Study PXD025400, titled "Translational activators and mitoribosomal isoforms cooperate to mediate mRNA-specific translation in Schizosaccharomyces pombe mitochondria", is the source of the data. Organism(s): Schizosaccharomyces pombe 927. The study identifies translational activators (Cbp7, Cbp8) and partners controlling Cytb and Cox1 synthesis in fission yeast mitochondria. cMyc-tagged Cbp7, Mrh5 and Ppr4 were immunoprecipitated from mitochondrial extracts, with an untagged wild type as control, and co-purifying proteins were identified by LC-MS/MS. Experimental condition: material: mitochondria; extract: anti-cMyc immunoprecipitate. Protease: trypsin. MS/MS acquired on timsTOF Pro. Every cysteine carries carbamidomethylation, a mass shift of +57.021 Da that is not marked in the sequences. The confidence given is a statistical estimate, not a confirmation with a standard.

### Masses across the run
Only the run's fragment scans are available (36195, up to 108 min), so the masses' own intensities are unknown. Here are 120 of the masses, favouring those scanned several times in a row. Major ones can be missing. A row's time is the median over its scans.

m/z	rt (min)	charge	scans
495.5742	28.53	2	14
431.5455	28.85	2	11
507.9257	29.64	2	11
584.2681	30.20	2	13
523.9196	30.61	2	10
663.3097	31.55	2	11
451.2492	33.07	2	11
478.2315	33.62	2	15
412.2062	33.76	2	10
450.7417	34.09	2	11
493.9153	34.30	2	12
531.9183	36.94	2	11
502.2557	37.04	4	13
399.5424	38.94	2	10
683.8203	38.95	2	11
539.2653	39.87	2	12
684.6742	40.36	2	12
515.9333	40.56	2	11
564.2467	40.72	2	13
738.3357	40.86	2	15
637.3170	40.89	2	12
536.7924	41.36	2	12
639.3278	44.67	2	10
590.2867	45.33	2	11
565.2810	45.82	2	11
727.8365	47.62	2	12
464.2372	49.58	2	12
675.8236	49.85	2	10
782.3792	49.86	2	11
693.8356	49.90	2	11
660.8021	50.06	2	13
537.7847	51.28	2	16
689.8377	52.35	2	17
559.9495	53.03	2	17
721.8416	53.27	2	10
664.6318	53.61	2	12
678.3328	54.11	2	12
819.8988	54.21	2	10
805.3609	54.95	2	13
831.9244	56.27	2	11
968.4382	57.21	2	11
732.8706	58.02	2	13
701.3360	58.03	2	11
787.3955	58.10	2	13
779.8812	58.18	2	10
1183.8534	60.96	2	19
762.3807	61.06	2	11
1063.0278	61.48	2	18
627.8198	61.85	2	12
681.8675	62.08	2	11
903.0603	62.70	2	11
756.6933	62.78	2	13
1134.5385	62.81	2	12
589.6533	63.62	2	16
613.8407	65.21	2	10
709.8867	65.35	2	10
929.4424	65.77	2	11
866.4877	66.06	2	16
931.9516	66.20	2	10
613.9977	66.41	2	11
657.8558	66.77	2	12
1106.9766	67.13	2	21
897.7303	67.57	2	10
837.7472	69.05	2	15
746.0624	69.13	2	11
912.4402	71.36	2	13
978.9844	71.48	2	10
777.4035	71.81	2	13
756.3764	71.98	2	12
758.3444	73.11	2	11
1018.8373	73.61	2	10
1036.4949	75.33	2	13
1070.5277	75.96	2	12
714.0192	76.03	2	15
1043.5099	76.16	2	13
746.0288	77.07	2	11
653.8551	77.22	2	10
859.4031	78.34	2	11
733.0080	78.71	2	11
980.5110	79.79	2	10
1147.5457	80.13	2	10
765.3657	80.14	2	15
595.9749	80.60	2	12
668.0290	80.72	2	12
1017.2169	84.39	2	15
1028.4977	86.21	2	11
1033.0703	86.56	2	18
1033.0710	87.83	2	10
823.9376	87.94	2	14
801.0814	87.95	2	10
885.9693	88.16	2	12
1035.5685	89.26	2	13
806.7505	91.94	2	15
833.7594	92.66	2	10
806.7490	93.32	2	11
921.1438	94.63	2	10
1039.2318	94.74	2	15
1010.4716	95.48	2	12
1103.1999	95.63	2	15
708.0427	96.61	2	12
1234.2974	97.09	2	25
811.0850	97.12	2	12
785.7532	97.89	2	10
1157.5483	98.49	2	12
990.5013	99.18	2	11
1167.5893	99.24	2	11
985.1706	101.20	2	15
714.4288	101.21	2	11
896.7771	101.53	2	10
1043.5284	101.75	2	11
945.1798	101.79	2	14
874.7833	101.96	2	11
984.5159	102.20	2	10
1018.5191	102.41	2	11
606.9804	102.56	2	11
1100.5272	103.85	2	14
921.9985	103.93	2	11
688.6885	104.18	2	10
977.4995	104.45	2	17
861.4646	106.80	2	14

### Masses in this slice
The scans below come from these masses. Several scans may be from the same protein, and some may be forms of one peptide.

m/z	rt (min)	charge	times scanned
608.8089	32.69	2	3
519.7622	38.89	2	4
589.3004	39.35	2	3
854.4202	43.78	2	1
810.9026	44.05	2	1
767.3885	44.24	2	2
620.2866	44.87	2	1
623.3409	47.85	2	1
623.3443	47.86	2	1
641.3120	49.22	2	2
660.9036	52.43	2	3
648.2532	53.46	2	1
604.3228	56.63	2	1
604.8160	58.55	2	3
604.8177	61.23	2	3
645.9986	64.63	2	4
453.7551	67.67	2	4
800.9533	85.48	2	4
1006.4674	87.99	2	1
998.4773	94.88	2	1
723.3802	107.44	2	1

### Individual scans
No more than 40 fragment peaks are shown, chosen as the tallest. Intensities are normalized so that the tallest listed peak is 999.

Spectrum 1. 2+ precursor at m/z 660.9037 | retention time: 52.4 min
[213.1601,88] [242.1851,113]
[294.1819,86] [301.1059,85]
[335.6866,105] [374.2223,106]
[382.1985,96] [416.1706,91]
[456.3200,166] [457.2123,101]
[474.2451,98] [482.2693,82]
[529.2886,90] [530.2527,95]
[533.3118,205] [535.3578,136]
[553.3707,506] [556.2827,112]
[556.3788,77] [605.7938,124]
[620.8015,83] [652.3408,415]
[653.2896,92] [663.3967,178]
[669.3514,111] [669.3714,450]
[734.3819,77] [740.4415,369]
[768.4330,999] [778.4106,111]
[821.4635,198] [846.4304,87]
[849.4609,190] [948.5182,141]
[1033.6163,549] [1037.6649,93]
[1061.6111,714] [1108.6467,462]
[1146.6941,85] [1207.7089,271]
Possible identities:
- LVADNRVPPVIK, almost certain, 99%
Source protein: Tetra-spanning protein 1 (tts1, Q9Y7Z5)
Marked peaks: b2 (213.1601), y2-H2O (242.1851), int VPP (294.1819), y4 (456.3200), int ADNR (457.2123), y5 (553.3707), b6-NH3 (652.3408), b6 (669.3714), a7 (740.4415), b7 (768.4330), a10 (1033.6163), b10 (1061.6111), y10 (1108.6467), y11 (1207.7089)

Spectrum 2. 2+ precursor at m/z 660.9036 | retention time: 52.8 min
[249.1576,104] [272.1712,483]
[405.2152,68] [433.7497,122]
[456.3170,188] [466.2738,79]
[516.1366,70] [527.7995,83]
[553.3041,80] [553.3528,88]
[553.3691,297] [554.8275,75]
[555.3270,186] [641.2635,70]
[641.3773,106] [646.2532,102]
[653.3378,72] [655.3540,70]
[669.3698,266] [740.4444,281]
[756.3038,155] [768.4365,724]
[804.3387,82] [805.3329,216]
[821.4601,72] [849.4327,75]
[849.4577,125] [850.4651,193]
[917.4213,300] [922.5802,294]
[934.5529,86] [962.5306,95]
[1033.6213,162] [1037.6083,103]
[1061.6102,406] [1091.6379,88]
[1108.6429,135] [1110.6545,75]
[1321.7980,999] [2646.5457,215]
The same precursor as scan 1 and at about the same time. Shared peaks include that scan's b6, b7, b10, y4, y5 and y10.
Possible identities:
- LVADNRVPPVIK, almost certain, 98%
Source protein: Tetra-spanning protein 1 (tts1, Q9Y7Z5)
Marked peaks: y4 (456.3170), y5 (553.3691), y10++ (554.8275), b6 (669.3698), a7 (740.4444), b7 (768.4365), y8 (922.5802), b9 (962.5306), y9 (1037.6083), b10 (1061.6102), y10 (1108.6429)

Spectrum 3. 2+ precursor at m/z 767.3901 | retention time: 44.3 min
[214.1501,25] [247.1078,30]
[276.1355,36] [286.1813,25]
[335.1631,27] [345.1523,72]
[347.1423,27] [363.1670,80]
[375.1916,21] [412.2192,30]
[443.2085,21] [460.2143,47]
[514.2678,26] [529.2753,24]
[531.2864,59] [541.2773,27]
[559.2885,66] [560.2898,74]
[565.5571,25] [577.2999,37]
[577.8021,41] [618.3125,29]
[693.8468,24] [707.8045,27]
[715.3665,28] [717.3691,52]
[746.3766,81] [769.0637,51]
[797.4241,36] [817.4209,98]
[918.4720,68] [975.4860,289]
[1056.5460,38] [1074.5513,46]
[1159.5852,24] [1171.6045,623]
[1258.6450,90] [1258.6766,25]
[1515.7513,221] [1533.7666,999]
Possible identities:
- FGASPVGTAQSRPTAS, almost certain, 99%
Source protein: Tetra-spanning protein 1 (tts1, Q9Y7Z5)
Marked peaks: b3 (276.1355), b4-H2O (345.1523), b4 (363.1670), y4 (375.1916), b5 (460.2143), y5-NH3 (514.2678), y11-NH3++ (529.2753), y5 (531.2864), b6-H2O (541.2773), b6 (559.2885), y12-H2O++ (577.2999), y12-NH3++ (577.8021), y6 (618.3125), y15++ (693.8468), b8 (717.3691), y7 (746.3766), y8 (817.4209), y9 (918.4720), y10 (975.4860), y11-H2O (1056.5460), y11 (1074.5513), b12 (1159.5852), y12 (1171.6045), y13 (1258.6450), precursor (1533.7666)

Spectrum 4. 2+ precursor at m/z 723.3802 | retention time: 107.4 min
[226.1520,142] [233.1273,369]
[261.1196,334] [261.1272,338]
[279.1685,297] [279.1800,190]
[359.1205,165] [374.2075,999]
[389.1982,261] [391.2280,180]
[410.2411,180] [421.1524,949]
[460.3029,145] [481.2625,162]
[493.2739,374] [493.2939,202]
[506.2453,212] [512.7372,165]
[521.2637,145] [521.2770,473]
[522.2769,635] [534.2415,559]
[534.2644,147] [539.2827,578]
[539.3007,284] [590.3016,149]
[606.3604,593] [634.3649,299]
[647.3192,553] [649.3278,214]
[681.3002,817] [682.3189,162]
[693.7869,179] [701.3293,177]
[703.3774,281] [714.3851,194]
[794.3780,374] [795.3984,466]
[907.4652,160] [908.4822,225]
Possible identities:
- ICPYLFIPYIF, almost certain, 99%
Source protein: Delta(24(24(1)))-sterol reductase (sts1, P36209)
Marked peaks: y2 (279.1685), int PYL (374.2075), int CPY (421.1524), b4 (534.2415), y4 (539.2827), b5 (647.3192), b6 (794.3780), b7 (907.4652)

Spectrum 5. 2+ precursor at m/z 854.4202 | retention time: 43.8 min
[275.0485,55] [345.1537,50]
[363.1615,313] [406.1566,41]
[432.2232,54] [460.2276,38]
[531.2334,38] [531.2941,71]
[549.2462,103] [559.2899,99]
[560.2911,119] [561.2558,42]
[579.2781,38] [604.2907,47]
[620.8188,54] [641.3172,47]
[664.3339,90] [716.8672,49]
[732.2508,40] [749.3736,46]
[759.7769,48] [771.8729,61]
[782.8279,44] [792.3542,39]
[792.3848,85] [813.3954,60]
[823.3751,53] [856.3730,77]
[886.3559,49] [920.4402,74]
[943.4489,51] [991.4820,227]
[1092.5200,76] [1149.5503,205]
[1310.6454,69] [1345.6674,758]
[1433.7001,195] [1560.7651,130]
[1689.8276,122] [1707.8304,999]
Against scan 3, this peptide measures about 174.06 Da heavier. The peaks in common include that scan's b4 and b6. Shifted by that mass: that scan's y4 to 549.2462 (y6 here), y6 to 792.3848 (y8 here), y7 to 920.4402 (y9 here), y8 to 991.4820 (y10 here), y9 to 1092.5200 (y11 here).
Possible identities:
- FGASPVGTAQSRPTASSS, almost certain, 99%
Source protein: Tetra-spanning protein 1 (tts1, Q9Y7Z5)
Marked peaks: b4-H2O (345.1537), b4 (363.1615), a5 (432.2232), b5 (460.2276), y6-H2O (531.2334), a6 (531.2941), y6 (549.2462), b6 (559.2899), y14-H2O++ (664.3339), y15++ (716.8672), b16-H2O++ (749.3736), y17-H2O++ (771.8729), y8 (792.3848), y9 (920.4402), y10 (991.4820), y11 (1092.5200), y12 (1149.5503), y14 (1345.6674), y17 (1560.7651), precursor (1707.8304)

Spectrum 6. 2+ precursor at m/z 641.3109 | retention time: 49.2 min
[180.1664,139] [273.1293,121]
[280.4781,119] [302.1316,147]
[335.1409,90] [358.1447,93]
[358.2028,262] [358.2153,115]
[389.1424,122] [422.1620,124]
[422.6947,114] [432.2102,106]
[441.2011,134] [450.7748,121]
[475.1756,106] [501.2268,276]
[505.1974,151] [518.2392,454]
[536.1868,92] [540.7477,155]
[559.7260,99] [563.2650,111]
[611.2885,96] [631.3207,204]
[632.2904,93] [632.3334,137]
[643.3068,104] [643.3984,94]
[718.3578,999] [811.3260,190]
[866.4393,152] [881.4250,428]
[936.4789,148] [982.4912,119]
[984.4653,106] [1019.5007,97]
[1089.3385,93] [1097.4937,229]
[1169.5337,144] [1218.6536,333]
Possible identities:
- LADTYSICNPK, almost certain, 99%
Source protein: Serine/threonine-protein kinase ppk15 (ppk15, Q9P6P3)
Marked peaks: y3 (358.2028), y7-H2O++ (432.2102), y4 (518.2392), y9-NH3++ (540.7477), y5 (631.3207), y6 (718.3578), y7 (881.4250), y9 (1097.4937)

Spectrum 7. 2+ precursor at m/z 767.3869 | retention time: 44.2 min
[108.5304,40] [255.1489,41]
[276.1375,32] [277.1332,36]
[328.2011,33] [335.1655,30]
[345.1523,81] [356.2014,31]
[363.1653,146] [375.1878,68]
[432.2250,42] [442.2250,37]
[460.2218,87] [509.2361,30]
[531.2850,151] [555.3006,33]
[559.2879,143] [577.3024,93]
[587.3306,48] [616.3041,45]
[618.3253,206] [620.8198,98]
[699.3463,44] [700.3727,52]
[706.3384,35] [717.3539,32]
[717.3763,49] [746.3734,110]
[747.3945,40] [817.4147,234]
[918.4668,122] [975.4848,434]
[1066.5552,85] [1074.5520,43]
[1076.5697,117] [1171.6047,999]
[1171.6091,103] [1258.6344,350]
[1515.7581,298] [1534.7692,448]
Same precursor as scan 3 and at about the same time. Recurring here: that scan's y6, y7, y8, y9, y10, y11, y12 and y13.
Possible identities:
- FGASPVGTAQSRPTAS, almost certain, 99%
Source protein: Tetra-spanning protein 1 (tts1, Q9Y7Z5)
Marked peaks: b3 (276.1375), b4-H2O (345.1523), b4 (363.1653), y4 (375.1878), a5 (432.2250), b5 (460.2218), y5 (531.2850), b6 (559.2879), y12-H2O++ (577.3024), b7 (616.3041), y6 (618.3253), y13-H2O++ (620.8198), b8-H2O (699.3463), b8 (717.3539), y7 (746.3734), y8 (817.4147), y9 (918.4668), y10 (975.4848), y11 (1074.5520), y12 (1171.6047), y13 (1258.6344)

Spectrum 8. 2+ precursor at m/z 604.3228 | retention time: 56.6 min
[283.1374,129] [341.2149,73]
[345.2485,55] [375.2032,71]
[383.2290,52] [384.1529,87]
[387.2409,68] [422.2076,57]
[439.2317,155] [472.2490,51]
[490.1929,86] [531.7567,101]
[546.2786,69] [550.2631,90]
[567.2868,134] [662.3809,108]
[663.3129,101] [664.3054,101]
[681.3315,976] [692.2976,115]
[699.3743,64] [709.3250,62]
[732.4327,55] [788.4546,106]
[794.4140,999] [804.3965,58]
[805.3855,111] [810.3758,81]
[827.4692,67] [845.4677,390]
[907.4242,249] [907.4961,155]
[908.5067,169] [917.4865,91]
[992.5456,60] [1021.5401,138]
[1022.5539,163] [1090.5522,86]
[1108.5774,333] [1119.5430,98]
Possible identities:
- VSNLLNQYTR, almost certain, 99%
Source protein: Tetra-spanning protein 1 (tts1, Q9Y7Z5)
Marked peaks: b3-H2O (283.1374), int NLL (341.2149), y3-NH3 (422.2076), y3 (439.2317), y9-NH3++ (546.2786), y4-NH3 (550.2631), y4 (567.2868), y5-H2O (663.3129), y5-NH3 (664.3054), y5 (681.3315), y6 (794.4140), y7 (907.4961), y7 iso1 (908.5067), y8 (1021.5401), y9-H2O (1090.5522), y9 (1108.5774)

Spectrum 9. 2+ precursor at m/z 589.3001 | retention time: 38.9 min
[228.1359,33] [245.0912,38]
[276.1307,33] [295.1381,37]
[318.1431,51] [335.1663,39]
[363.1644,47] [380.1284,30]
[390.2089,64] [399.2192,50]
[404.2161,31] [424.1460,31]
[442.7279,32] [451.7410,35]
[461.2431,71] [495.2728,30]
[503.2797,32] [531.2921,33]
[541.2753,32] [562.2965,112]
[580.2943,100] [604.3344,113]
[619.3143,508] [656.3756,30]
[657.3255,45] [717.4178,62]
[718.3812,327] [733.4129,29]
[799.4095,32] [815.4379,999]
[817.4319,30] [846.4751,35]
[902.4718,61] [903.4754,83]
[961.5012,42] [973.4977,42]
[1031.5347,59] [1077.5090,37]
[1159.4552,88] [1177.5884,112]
Against scan 7, this peptide measures about 356.17 Da lighter. Recurring here: that scan's b3 and b4. Moved by the same mass: that scan's y7 to 390.2089 (y3 here), y8 to 461.2431 (y4 here), y9 to 562.2965 (y5 here), y10 to 619.3143 (y6 here), y11 to 718.3812 (y7 here).
Possible identities:
- FGASPVGTAQSR, almost certain, 99%
Source protein: Tetra-spanning protein 1 (tts1, Q9Y7Z5)
Marked peaks: b3 (276.1307), b4 (363.1644), y3 (390.2089), y8-H2O++ (399.2192), y9-H2O++ (442.7279), y9++ (451.7410), y4 (461.2431), b6-H2O (541.2753), y5 (562.2965), precursor-H2O++ (580.2943), y6 (619.3143), y7 (718.3812), y8 (815.4379), y9 (902.4718), y10 (973.4977), precursor (1177.5884)

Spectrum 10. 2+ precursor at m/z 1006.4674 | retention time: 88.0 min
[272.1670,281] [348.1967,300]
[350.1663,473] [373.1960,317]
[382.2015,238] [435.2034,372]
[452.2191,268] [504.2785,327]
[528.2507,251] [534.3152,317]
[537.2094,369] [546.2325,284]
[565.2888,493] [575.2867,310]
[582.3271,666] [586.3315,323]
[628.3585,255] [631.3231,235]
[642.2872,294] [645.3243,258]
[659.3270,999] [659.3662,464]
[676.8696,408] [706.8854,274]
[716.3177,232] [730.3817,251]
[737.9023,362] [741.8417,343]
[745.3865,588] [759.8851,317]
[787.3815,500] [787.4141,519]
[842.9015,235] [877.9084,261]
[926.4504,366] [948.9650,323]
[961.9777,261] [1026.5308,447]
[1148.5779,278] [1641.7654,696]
Possible identities:
- LSGNPIYDAFM[Oxidation]GACLNPR, highly likely, 90%
Source protein: Delta(24(24(1)))-sterol reductase (sts1, P36209)
Marked peaks: y2 (272.1670), b5-NH3 (452.2191), b6-NH3 (565.2888), b6 (582.3271), y5 (659.3270), b7 (745.3865), y7 (787.3815), y15++ (877.9084)

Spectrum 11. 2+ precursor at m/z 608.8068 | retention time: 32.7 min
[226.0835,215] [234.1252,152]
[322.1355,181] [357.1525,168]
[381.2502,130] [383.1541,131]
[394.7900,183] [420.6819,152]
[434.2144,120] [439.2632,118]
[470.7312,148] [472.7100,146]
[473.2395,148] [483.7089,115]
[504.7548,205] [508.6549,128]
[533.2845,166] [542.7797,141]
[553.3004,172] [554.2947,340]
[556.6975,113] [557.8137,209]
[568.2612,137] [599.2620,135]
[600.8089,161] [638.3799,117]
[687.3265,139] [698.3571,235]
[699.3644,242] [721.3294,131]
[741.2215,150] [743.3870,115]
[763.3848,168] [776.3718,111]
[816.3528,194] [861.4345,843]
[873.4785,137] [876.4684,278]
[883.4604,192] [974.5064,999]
Possible identities:
- NQIYGTEVHR, highly likely, 90%
Source protein: Delta(24(24(1)))-sterol reductase (sts1, P36209)
Marked peaks: b2-NH3 (226.0835), y9-H2O++ (542.7797), y6 (698.3571), y7 (861.4345), y8 (974.5064)

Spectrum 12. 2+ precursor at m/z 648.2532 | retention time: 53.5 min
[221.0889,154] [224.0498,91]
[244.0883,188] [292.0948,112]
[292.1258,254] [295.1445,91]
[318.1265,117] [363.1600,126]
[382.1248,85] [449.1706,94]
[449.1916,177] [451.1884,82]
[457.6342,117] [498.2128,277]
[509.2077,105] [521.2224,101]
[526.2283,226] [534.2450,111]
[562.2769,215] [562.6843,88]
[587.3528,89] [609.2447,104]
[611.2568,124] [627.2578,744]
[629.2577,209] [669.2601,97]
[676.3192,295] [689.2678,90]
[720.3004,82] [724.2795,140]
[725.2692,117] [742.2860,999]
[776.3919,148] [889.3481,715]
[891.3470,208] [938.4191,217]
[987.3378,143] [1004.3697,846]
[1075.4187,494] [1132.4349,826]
Possible identities:
- YGADFDEYCR, almost certain, 99%
Source protein: Delta(24(24(1)))-sterol reductase (sts1, P36209)
Marked peaks: b2 (221.0889), b3 (292.1258), y2-NH3 (318.1265), y3 (498.2128), y4-H2O (609.2447), y4 (627.2578), b6 (669.2601), y5-H2O (724.2795), y5-NH3 (725.2692), y5 (742.2860), y6 (889.3481), y7-NH3 (987.3378), y7 (1004.3697), y8 (1075.4187), y9 (1132.4349)

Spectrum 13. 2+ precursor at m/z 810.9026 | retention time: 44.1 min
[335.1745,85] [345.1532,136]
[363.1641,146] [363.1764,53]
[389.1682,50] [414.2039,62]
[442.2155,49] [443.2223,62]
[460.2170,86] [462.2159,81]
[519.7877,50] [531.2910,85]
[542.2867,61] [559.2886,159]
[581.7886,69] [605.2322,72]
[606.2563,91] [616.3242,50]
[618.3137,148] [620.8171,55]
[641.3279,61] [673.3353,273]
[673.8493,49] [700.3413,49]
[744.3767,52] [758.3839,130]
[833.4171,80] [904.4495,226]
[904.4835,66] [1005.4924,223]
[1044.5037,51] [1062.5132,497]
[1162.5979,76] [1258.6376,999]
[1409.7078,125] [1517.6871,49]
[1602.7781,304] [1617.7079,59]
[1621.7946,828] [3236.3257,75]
Compared with scan 3, the neutral mass is about 87.03 Da heavier. Recurring here: scan 3's b4, b5 and b6. Moved by the same mass: scan 3's y4 to 462.2159 (y5 here), y5 to 618.3137 (y6 here), y7 to 833.4171 (y8 here), y8 to 904.4495 (y9 here), y9 to 1005.4924 (y10 here).
Possible identities:
- FGASPVGTAQSRPTASS, almost certain, 99%
Source protein: Tetra-spanning protein 1 (tts1, Q9Y7Z5)
Marked peaks: b4-H2O (345.1532), b4 (363.1641), b5-H2O (442.2155), b5 (460.2170), y5 (462.2159), a6 (531.2910), b6 (559.2886), y6 (618.3137), y13-H2O++ (620.8171), y14++ (673.3353), y15-NH3++ (700.3413), b16++ (758.3839), y8 (833.4171), y9 (904.4495), y10 (1005.4924), y11-H2O (1044.5037), y11 (1062.5132), y13 (1258.6376)

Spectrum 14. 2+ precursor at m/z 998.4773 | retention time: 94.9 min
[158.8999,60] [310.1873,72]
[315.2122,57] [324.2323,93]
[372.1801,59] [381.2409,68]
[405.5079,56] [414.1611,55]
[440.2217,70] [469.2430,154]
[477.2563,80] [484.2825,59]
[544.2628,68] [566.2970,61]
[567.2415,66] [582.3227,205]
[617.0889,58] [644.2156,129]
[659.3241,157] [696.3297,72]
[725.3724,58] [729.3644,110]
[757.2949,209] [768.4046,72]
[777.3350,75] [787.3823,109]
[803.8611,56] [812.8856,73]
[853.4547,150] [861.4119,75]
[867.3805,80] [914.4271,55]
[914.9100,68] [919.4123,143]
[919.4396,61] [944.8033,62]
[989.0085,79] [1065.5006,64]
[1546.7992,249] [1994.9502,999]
Compared with scan 10, this peptide measures about 15.98 Da lighter. Recurring here: that scan's b6, y5 and y7.
Possible identities:
- LSGNPIYDAFMGACLNPR, highly likely, 90%
Source protein: Delta(24(24(1)))-sterol reductase (sts1, P36209)
Marked peaks: b5 (469.2430), b6 (582.3227), y5 (659.3241), y7 (787.3823), y14++ (812.8856), b9-NH3 (914.4271), y9 (1065.5006)

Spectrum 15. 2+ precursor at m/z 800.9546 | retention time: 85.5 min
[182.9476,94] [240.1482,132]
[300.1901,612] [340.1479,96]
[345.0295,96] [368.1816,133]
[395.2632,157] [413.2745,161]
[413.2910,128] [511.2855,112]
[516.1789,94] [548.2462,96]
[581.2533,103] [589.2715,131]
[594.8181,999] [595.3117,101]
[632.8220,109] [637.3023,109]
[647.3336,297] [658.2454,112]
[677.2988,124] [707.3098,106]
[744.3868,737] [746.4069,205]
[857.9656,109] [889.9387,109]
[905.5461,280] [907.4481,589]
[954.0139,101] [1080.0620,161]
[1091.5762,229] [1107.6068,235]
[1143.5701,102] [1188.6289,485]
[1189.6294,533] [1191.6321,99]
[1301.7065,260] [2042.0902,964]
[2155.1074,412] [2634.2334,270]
Possible identities:
- SVLLPAIYPNISDAK, highly likely, 90%
Source protein: Tetra-spanning protein 1 (tts1, Q9Y7Z5)
Marked peaks: b3 (300.1901), b4-H2O (395.2632), b4 (413.2745), y11++ (594.8181), y6 (647.3336), y7 (744.3868), y8 (907.4481), y10 (1091.5762), y11 (1188.6289), y11 iso1 (1189.6294), y12 (1301.7065)

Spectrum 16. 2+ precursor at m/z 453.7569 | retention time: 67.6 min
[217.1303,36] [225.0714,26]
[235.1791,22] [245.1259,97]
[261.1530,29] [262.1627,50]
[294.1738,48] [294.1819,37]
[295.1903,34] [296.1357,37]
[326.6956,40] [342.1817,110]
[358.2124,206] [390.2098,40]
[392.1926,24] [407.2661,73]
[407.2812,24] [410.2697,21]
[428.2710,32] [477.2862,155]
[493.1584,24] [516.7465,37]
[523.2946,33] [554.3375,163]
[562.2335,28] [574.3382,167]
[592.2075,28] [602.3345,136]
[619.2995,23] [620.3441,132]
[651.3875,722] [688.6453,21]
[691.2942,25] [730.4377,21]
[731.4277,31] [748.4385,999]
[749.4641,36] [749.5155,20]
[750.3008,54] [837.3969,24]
Possible identities:
- SAPPFLFK, almost certain, 99%
Source protein: Tetra-spanning protein 1 (tts1, Q9Y7Z5)
Marked peaks: y2 (294.1819), int PPF (342.1817), int PFL (358.2124), y3 (407.2661), y4 (554.3375), int PPFLF (602.3345), y5 (651.3875), y6 (748.4385)

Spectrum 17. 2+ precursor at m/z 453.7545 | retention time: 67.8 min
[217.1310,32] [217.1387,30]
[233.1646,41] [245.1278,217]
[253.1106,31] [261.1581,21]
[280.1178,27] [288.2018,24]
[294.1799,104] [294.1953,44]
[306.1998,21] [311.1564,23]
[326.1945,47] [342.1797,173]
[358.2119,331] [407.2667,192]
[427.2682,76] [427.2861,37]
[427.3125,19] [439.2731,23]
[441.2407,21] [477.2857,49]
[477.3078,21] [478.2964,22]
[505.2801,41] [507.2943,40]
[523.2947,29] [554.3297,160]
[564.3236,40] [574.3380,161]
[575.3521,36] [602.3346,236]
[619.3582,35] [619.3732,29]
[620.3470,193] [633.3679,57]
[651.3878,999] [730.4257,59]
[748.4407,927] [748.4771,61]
The same precursor as scan 16 and at about the same time. The peaks in common include scan 16's y2, y3, y4, y5 and y6.
Possible identities:
- SAPPFLFK, almost certain, 99%
Source protein: Tetra-spanning protein 1 (tts1, Q9Y7Z5)
Marked peaks: int FL-CO (233.1646), int PF (245.1278), int FL (261.1581), y2 (294.1799), y5++ (326.1945), int PPF (342.1797), int PFL (358.2119), y3 (407.2667), int PFLF (505.2801), y4 (554.3297), int PPFLF (602.3346), y5 (651.3878), y6 (748.4407)

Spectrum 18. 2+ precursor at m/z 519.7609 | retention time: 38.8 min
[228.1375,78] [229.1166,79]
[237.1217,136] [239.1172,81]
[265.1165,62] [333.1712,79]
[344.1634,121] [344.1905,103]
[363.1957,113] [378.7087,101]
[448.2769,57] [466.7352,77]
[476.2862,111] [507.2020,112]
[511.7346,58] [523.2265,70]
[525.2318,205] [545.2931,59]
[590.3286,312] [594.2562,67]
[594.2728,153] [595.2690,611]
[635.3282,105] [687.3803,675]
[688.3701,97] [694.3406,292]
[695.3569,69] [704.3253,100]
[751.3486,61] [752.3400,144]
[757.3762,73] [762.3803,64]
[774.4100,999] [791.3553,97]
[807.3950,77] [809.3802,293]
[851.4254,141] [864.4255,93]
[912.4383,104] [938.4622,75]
Possible identities:
- TYSPNLTSR, almost certain, 99%
Source protein: Tetra-spanning protein 1 (tts1, Q9Y7Z5)
Marked peaks: a2 (237.1217), b2 (265.1165), y6++ (344.1905), y3 (363.1957), y7-H2O++ (378.7087), y4 (476.2862), y5 (590.3286), y6 (687.3803), y7-NH3 (757.3762), y7 (774.4100), b8 (864.4255)

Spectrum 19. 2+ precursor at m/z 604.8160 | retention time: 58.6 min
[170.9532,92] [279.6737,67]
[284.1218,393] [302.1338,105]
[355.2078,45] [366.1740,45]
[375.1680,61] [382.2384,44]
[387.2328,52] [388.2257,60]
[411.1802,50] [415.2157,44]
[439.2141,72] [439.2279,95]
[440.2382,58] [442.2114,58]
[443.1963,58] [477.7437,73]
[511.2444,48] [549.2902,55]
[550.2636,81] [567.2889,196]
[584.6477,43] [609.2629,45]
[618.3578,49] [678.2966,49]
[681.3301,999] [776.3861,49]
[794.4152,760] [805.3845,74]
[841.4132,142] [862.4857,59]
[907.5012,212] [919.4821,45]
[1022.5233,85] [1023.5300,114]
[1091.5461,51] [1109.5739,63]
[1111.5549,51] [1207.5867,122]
Relative to scan 8, the neutral mass is about 0.99 Da heavier. Shared peaks include that scan's y3, y4, y5, y6 and y7. Moved by the same mass: that scan's y8 to 1022.5233, y9 to 1109.5739.
Possible identities:
- VSN[Deamidated]LLNQYTR, almost certain, 99%
Source protein: Tetra-spanning protein 1 (tts1, Q9Y7Z5)
Marked peaks: b3-H2O (284.1218), b3 (302.1338), b4 (415.2157), y3 (439.2279), y4-NH3 (550.2636), y4 (567.2889), y5 (681.3301), y6 (794.4152), y7 (907.5012), y8 (1022.5233), y9-H2O (1091.5461), y9 (1109.5739)

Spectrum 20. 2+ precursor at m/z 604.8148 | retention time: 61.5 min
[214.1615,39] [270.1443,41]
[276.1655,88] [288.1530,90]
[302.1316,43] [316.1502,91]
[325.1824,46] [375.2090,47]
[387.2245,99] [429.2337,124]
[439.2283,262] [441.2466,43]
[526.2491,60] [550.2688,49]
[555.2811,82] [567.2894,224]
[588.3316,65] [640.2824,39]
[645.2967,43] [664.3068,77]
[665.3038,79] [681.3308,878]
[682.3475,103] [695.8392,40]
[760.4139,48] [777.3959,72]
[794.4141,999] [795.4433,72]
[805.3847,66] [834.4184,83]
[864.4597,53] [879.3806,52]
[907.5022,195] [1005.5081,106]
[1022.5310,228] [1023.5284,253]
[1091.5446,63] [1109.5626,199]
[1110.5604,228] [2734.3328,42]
The same precursor as scan 19, but 3 min later. Shared peaks include that scan's b3, y3, y4, y5, y6, y7, y8 and y9.
Possible identities:
- VSN[Deamidated]LLNQYTR, almost certain, 99%
Source protein: Tetra-spanning protein 1 (tts1, Q9Y7Z5)
Marked peaks: y2 (276.1655), b3 (302.1316), int SN[Deamidated]L (316.1502), int SN[Deamidated]LL (429.2337), y3 (439.2283), y4-NH3 (550.2688), y9++ (555.2811), y4 (567.2894), y5-NH3 (664.3068), y5 (681.3308), y6-NH3 (777.3959), y6 (794.4141), y7 (907.5022), y8-NH3 (1005.5081), y8 (1022.5310), y8 iso1 (1023.5284), y9-H2O (1091.5446), y9 (1109.5626), y9 iso1 (1110.5604)

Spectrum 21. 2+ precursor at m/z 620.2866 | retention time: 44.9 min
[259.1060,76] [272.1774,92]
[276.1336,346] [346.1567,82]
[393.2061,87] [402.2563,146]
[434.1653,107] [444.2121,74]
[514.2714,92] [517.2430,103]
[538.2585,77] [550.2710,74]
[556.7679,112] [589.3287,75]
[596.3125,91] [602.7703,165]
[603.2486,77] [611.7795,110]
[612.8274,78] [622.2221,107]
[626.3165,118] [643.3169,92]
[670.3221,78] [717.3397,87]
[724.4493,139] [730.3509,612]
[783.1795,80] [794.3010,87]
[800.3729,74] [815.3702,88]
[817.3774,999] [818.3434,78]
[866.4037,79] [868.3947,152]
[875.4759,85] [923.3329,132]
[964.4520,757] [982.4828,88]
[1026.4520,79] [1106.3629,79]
Possible identities:
- FQFSSEQNPR, almost certain, 99%
Source protein: Serine/threonine-protein kinase ppk15 (ppk15, Q9P6P3)
Marked peaks: b2-NH3 (259.1060), b2 (276.1336), y4 (514.2714), precursor-NH3++ (611.7795), y5 (643.3169), y6 (730.3509), y7 (817.3774), y8 (964.4520)

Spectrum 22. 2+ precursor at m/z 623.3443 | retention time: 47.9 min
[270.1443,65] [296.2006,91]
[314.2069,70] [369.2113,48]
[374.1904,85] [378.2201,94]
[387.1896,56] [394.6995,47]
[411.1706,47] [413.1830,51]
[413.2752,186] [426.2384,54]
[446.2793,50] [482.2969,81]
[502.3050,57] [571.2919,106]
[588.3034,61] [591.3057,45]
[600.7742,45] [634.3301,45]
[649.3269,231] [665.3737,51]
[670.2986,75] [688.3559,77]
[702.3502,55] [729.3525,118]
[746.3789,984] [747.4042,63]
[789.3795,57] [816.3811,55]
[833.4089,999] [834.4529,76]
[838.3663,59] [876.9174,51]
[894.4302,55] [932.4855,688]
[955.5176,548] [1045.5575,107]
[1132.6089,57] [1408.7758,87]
Possible identities:
- ISIVSPQSGTTR, almost certain, 99%
Source protein: tRNA modification GTPase mss1, mitochondrial (mss1, Q9UTE7)
Marked peaks: b3-H2O (296.2006), b3 (314.2069), b4 (413.2752), b5-H2O (482.2969), y6 (649.3269), y7-NH3 (729.3525), y7 (746.3789), y8-NH3 (816.3811), y8 (833.4089), y9 (932.4855), y10 (1045.5575)

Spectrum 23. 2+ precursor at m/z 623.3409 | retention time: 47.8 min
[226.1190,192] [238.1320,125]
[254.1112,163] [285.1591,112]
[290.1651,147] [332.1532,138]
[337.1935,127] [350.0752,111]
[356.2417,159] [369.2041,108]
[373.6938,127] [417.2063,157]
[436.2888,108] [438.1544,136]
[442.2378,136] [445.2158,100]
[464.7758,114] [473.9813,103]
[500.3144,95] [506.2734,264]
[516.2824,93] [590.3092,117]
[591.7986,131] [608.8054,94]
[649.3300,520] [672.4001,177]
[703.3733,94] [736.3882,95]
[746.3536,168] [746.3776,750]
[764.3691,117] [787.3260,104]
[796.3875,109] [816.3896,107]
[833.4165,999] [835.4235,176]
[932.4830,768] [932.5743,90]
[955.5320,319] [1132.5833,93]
Same precursor as scan 22 and at about the same time. Shared peaks include scan 22's y6, y7, y8 and y9.
Possible identities:
- ISIVSPQSGTTR, highly likely, 90%
Source protein: tRNA modification GTPase mss1, mitochondrial (mss1, Q9UTE7)
Marked peaks: int PQ (226.1190), y7++ (373.6938), y8++ (417.2063), b5 (500.3144), y6 (649.3300), y7 (746.3776), y8-NH3 (816.3896), y8 (833.4165), y9 (932.4830), y11 (1132.5833)

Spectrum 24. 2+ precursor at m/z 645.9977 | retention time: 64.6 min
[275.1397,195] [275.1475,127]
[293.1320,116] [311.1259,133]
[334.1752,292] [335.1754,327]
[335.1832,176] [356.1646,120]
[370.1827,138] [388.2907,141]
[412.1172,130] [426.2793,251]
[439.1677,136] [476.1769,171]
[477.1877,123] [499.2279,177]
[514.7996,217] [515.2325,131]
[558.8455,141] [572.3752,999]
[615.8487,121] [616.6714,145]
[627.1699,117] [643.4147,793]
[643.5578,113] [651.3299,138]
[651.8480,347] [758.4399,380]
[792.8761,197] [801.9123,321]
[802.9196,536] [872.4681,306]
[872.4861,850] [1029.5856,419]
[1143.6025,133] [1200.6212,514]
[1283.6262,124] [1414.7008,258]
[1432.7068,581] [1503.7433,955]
Possible identities: unknown

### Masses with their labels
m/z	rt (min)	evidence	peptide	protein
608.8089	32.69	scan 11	NQIYGTEVHR	sts1
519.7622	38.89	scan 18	TYSPNLTSR	tts1
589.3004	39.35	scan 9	FGASPVGTAQSR	tts1
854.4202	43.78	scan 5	FGASPVGTAQSRPTASSS	tts1
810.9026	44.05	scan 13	FGASPVGTAQSRPTASS	tts1
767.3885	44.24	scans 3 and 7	FGASPVGTAQSRPTAS	tts1
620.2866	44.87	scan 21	FQFSSEQNPR	ppk15
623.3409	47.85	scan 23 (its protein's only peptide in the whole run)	ISIVSPQSGTTR	mss1 (rests on one peptide)
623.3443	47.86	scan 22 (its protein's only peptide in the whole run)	ISIVSPQSGTTR	mss1 (rests on one peptide)
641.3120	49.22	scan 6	LADTYSICNPK	ppk15
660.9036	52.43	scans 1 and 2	LVADNRVPPVIK	tts1
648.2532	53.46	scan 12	YGADFDEYCR	sts1
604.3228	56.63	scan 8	VSNLLNQYTR	tts1
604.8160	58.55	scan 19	VSN[Deamidated]LLNQYTR	tts1
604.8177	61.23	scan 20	VSN[Deamidated]LLNQYTR	tts1
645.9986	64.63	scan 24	unlabelled	-
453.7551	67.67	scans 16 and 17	SAPPFLFK	tts1
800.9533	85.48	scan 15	SVLLPAIYPNISDAK	tts1
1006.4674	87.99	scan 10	LSGNPIYDAFM[Oxidation]GACLNPR	sts1
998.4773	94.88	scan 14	LSGNPIYDAFMGACLNPR	sts1
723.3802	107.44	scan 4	ICPYLFIPYIF	sts1

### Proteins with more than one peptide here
- Scans 1, 2, 3, 5, 7, 8, 9, 13, 15, 16, 17, 18, 19 and 20: 9 peptides of Tetra-spanning protein 1 (tts1, Q9Y7Z5). These scans cover residues 49-56, 73-81, 134-148, 156-165, 231-242 and 255-272 of its 279 residues.
- Scans 4, 10, 11, 12 and 14: 4 peptides of Delta(24(24(1)))-sterol reductase (sts1, P36209). These scans cover residues 183-200, 338-347 and 433-453 of its 453 residues.
- Scans 6 and 21: 2 peptides of Serine/threonine-protein kinase ppk15 (ppk15, Q9P6P3). These scans cover residues 72-92 of its 534 residues.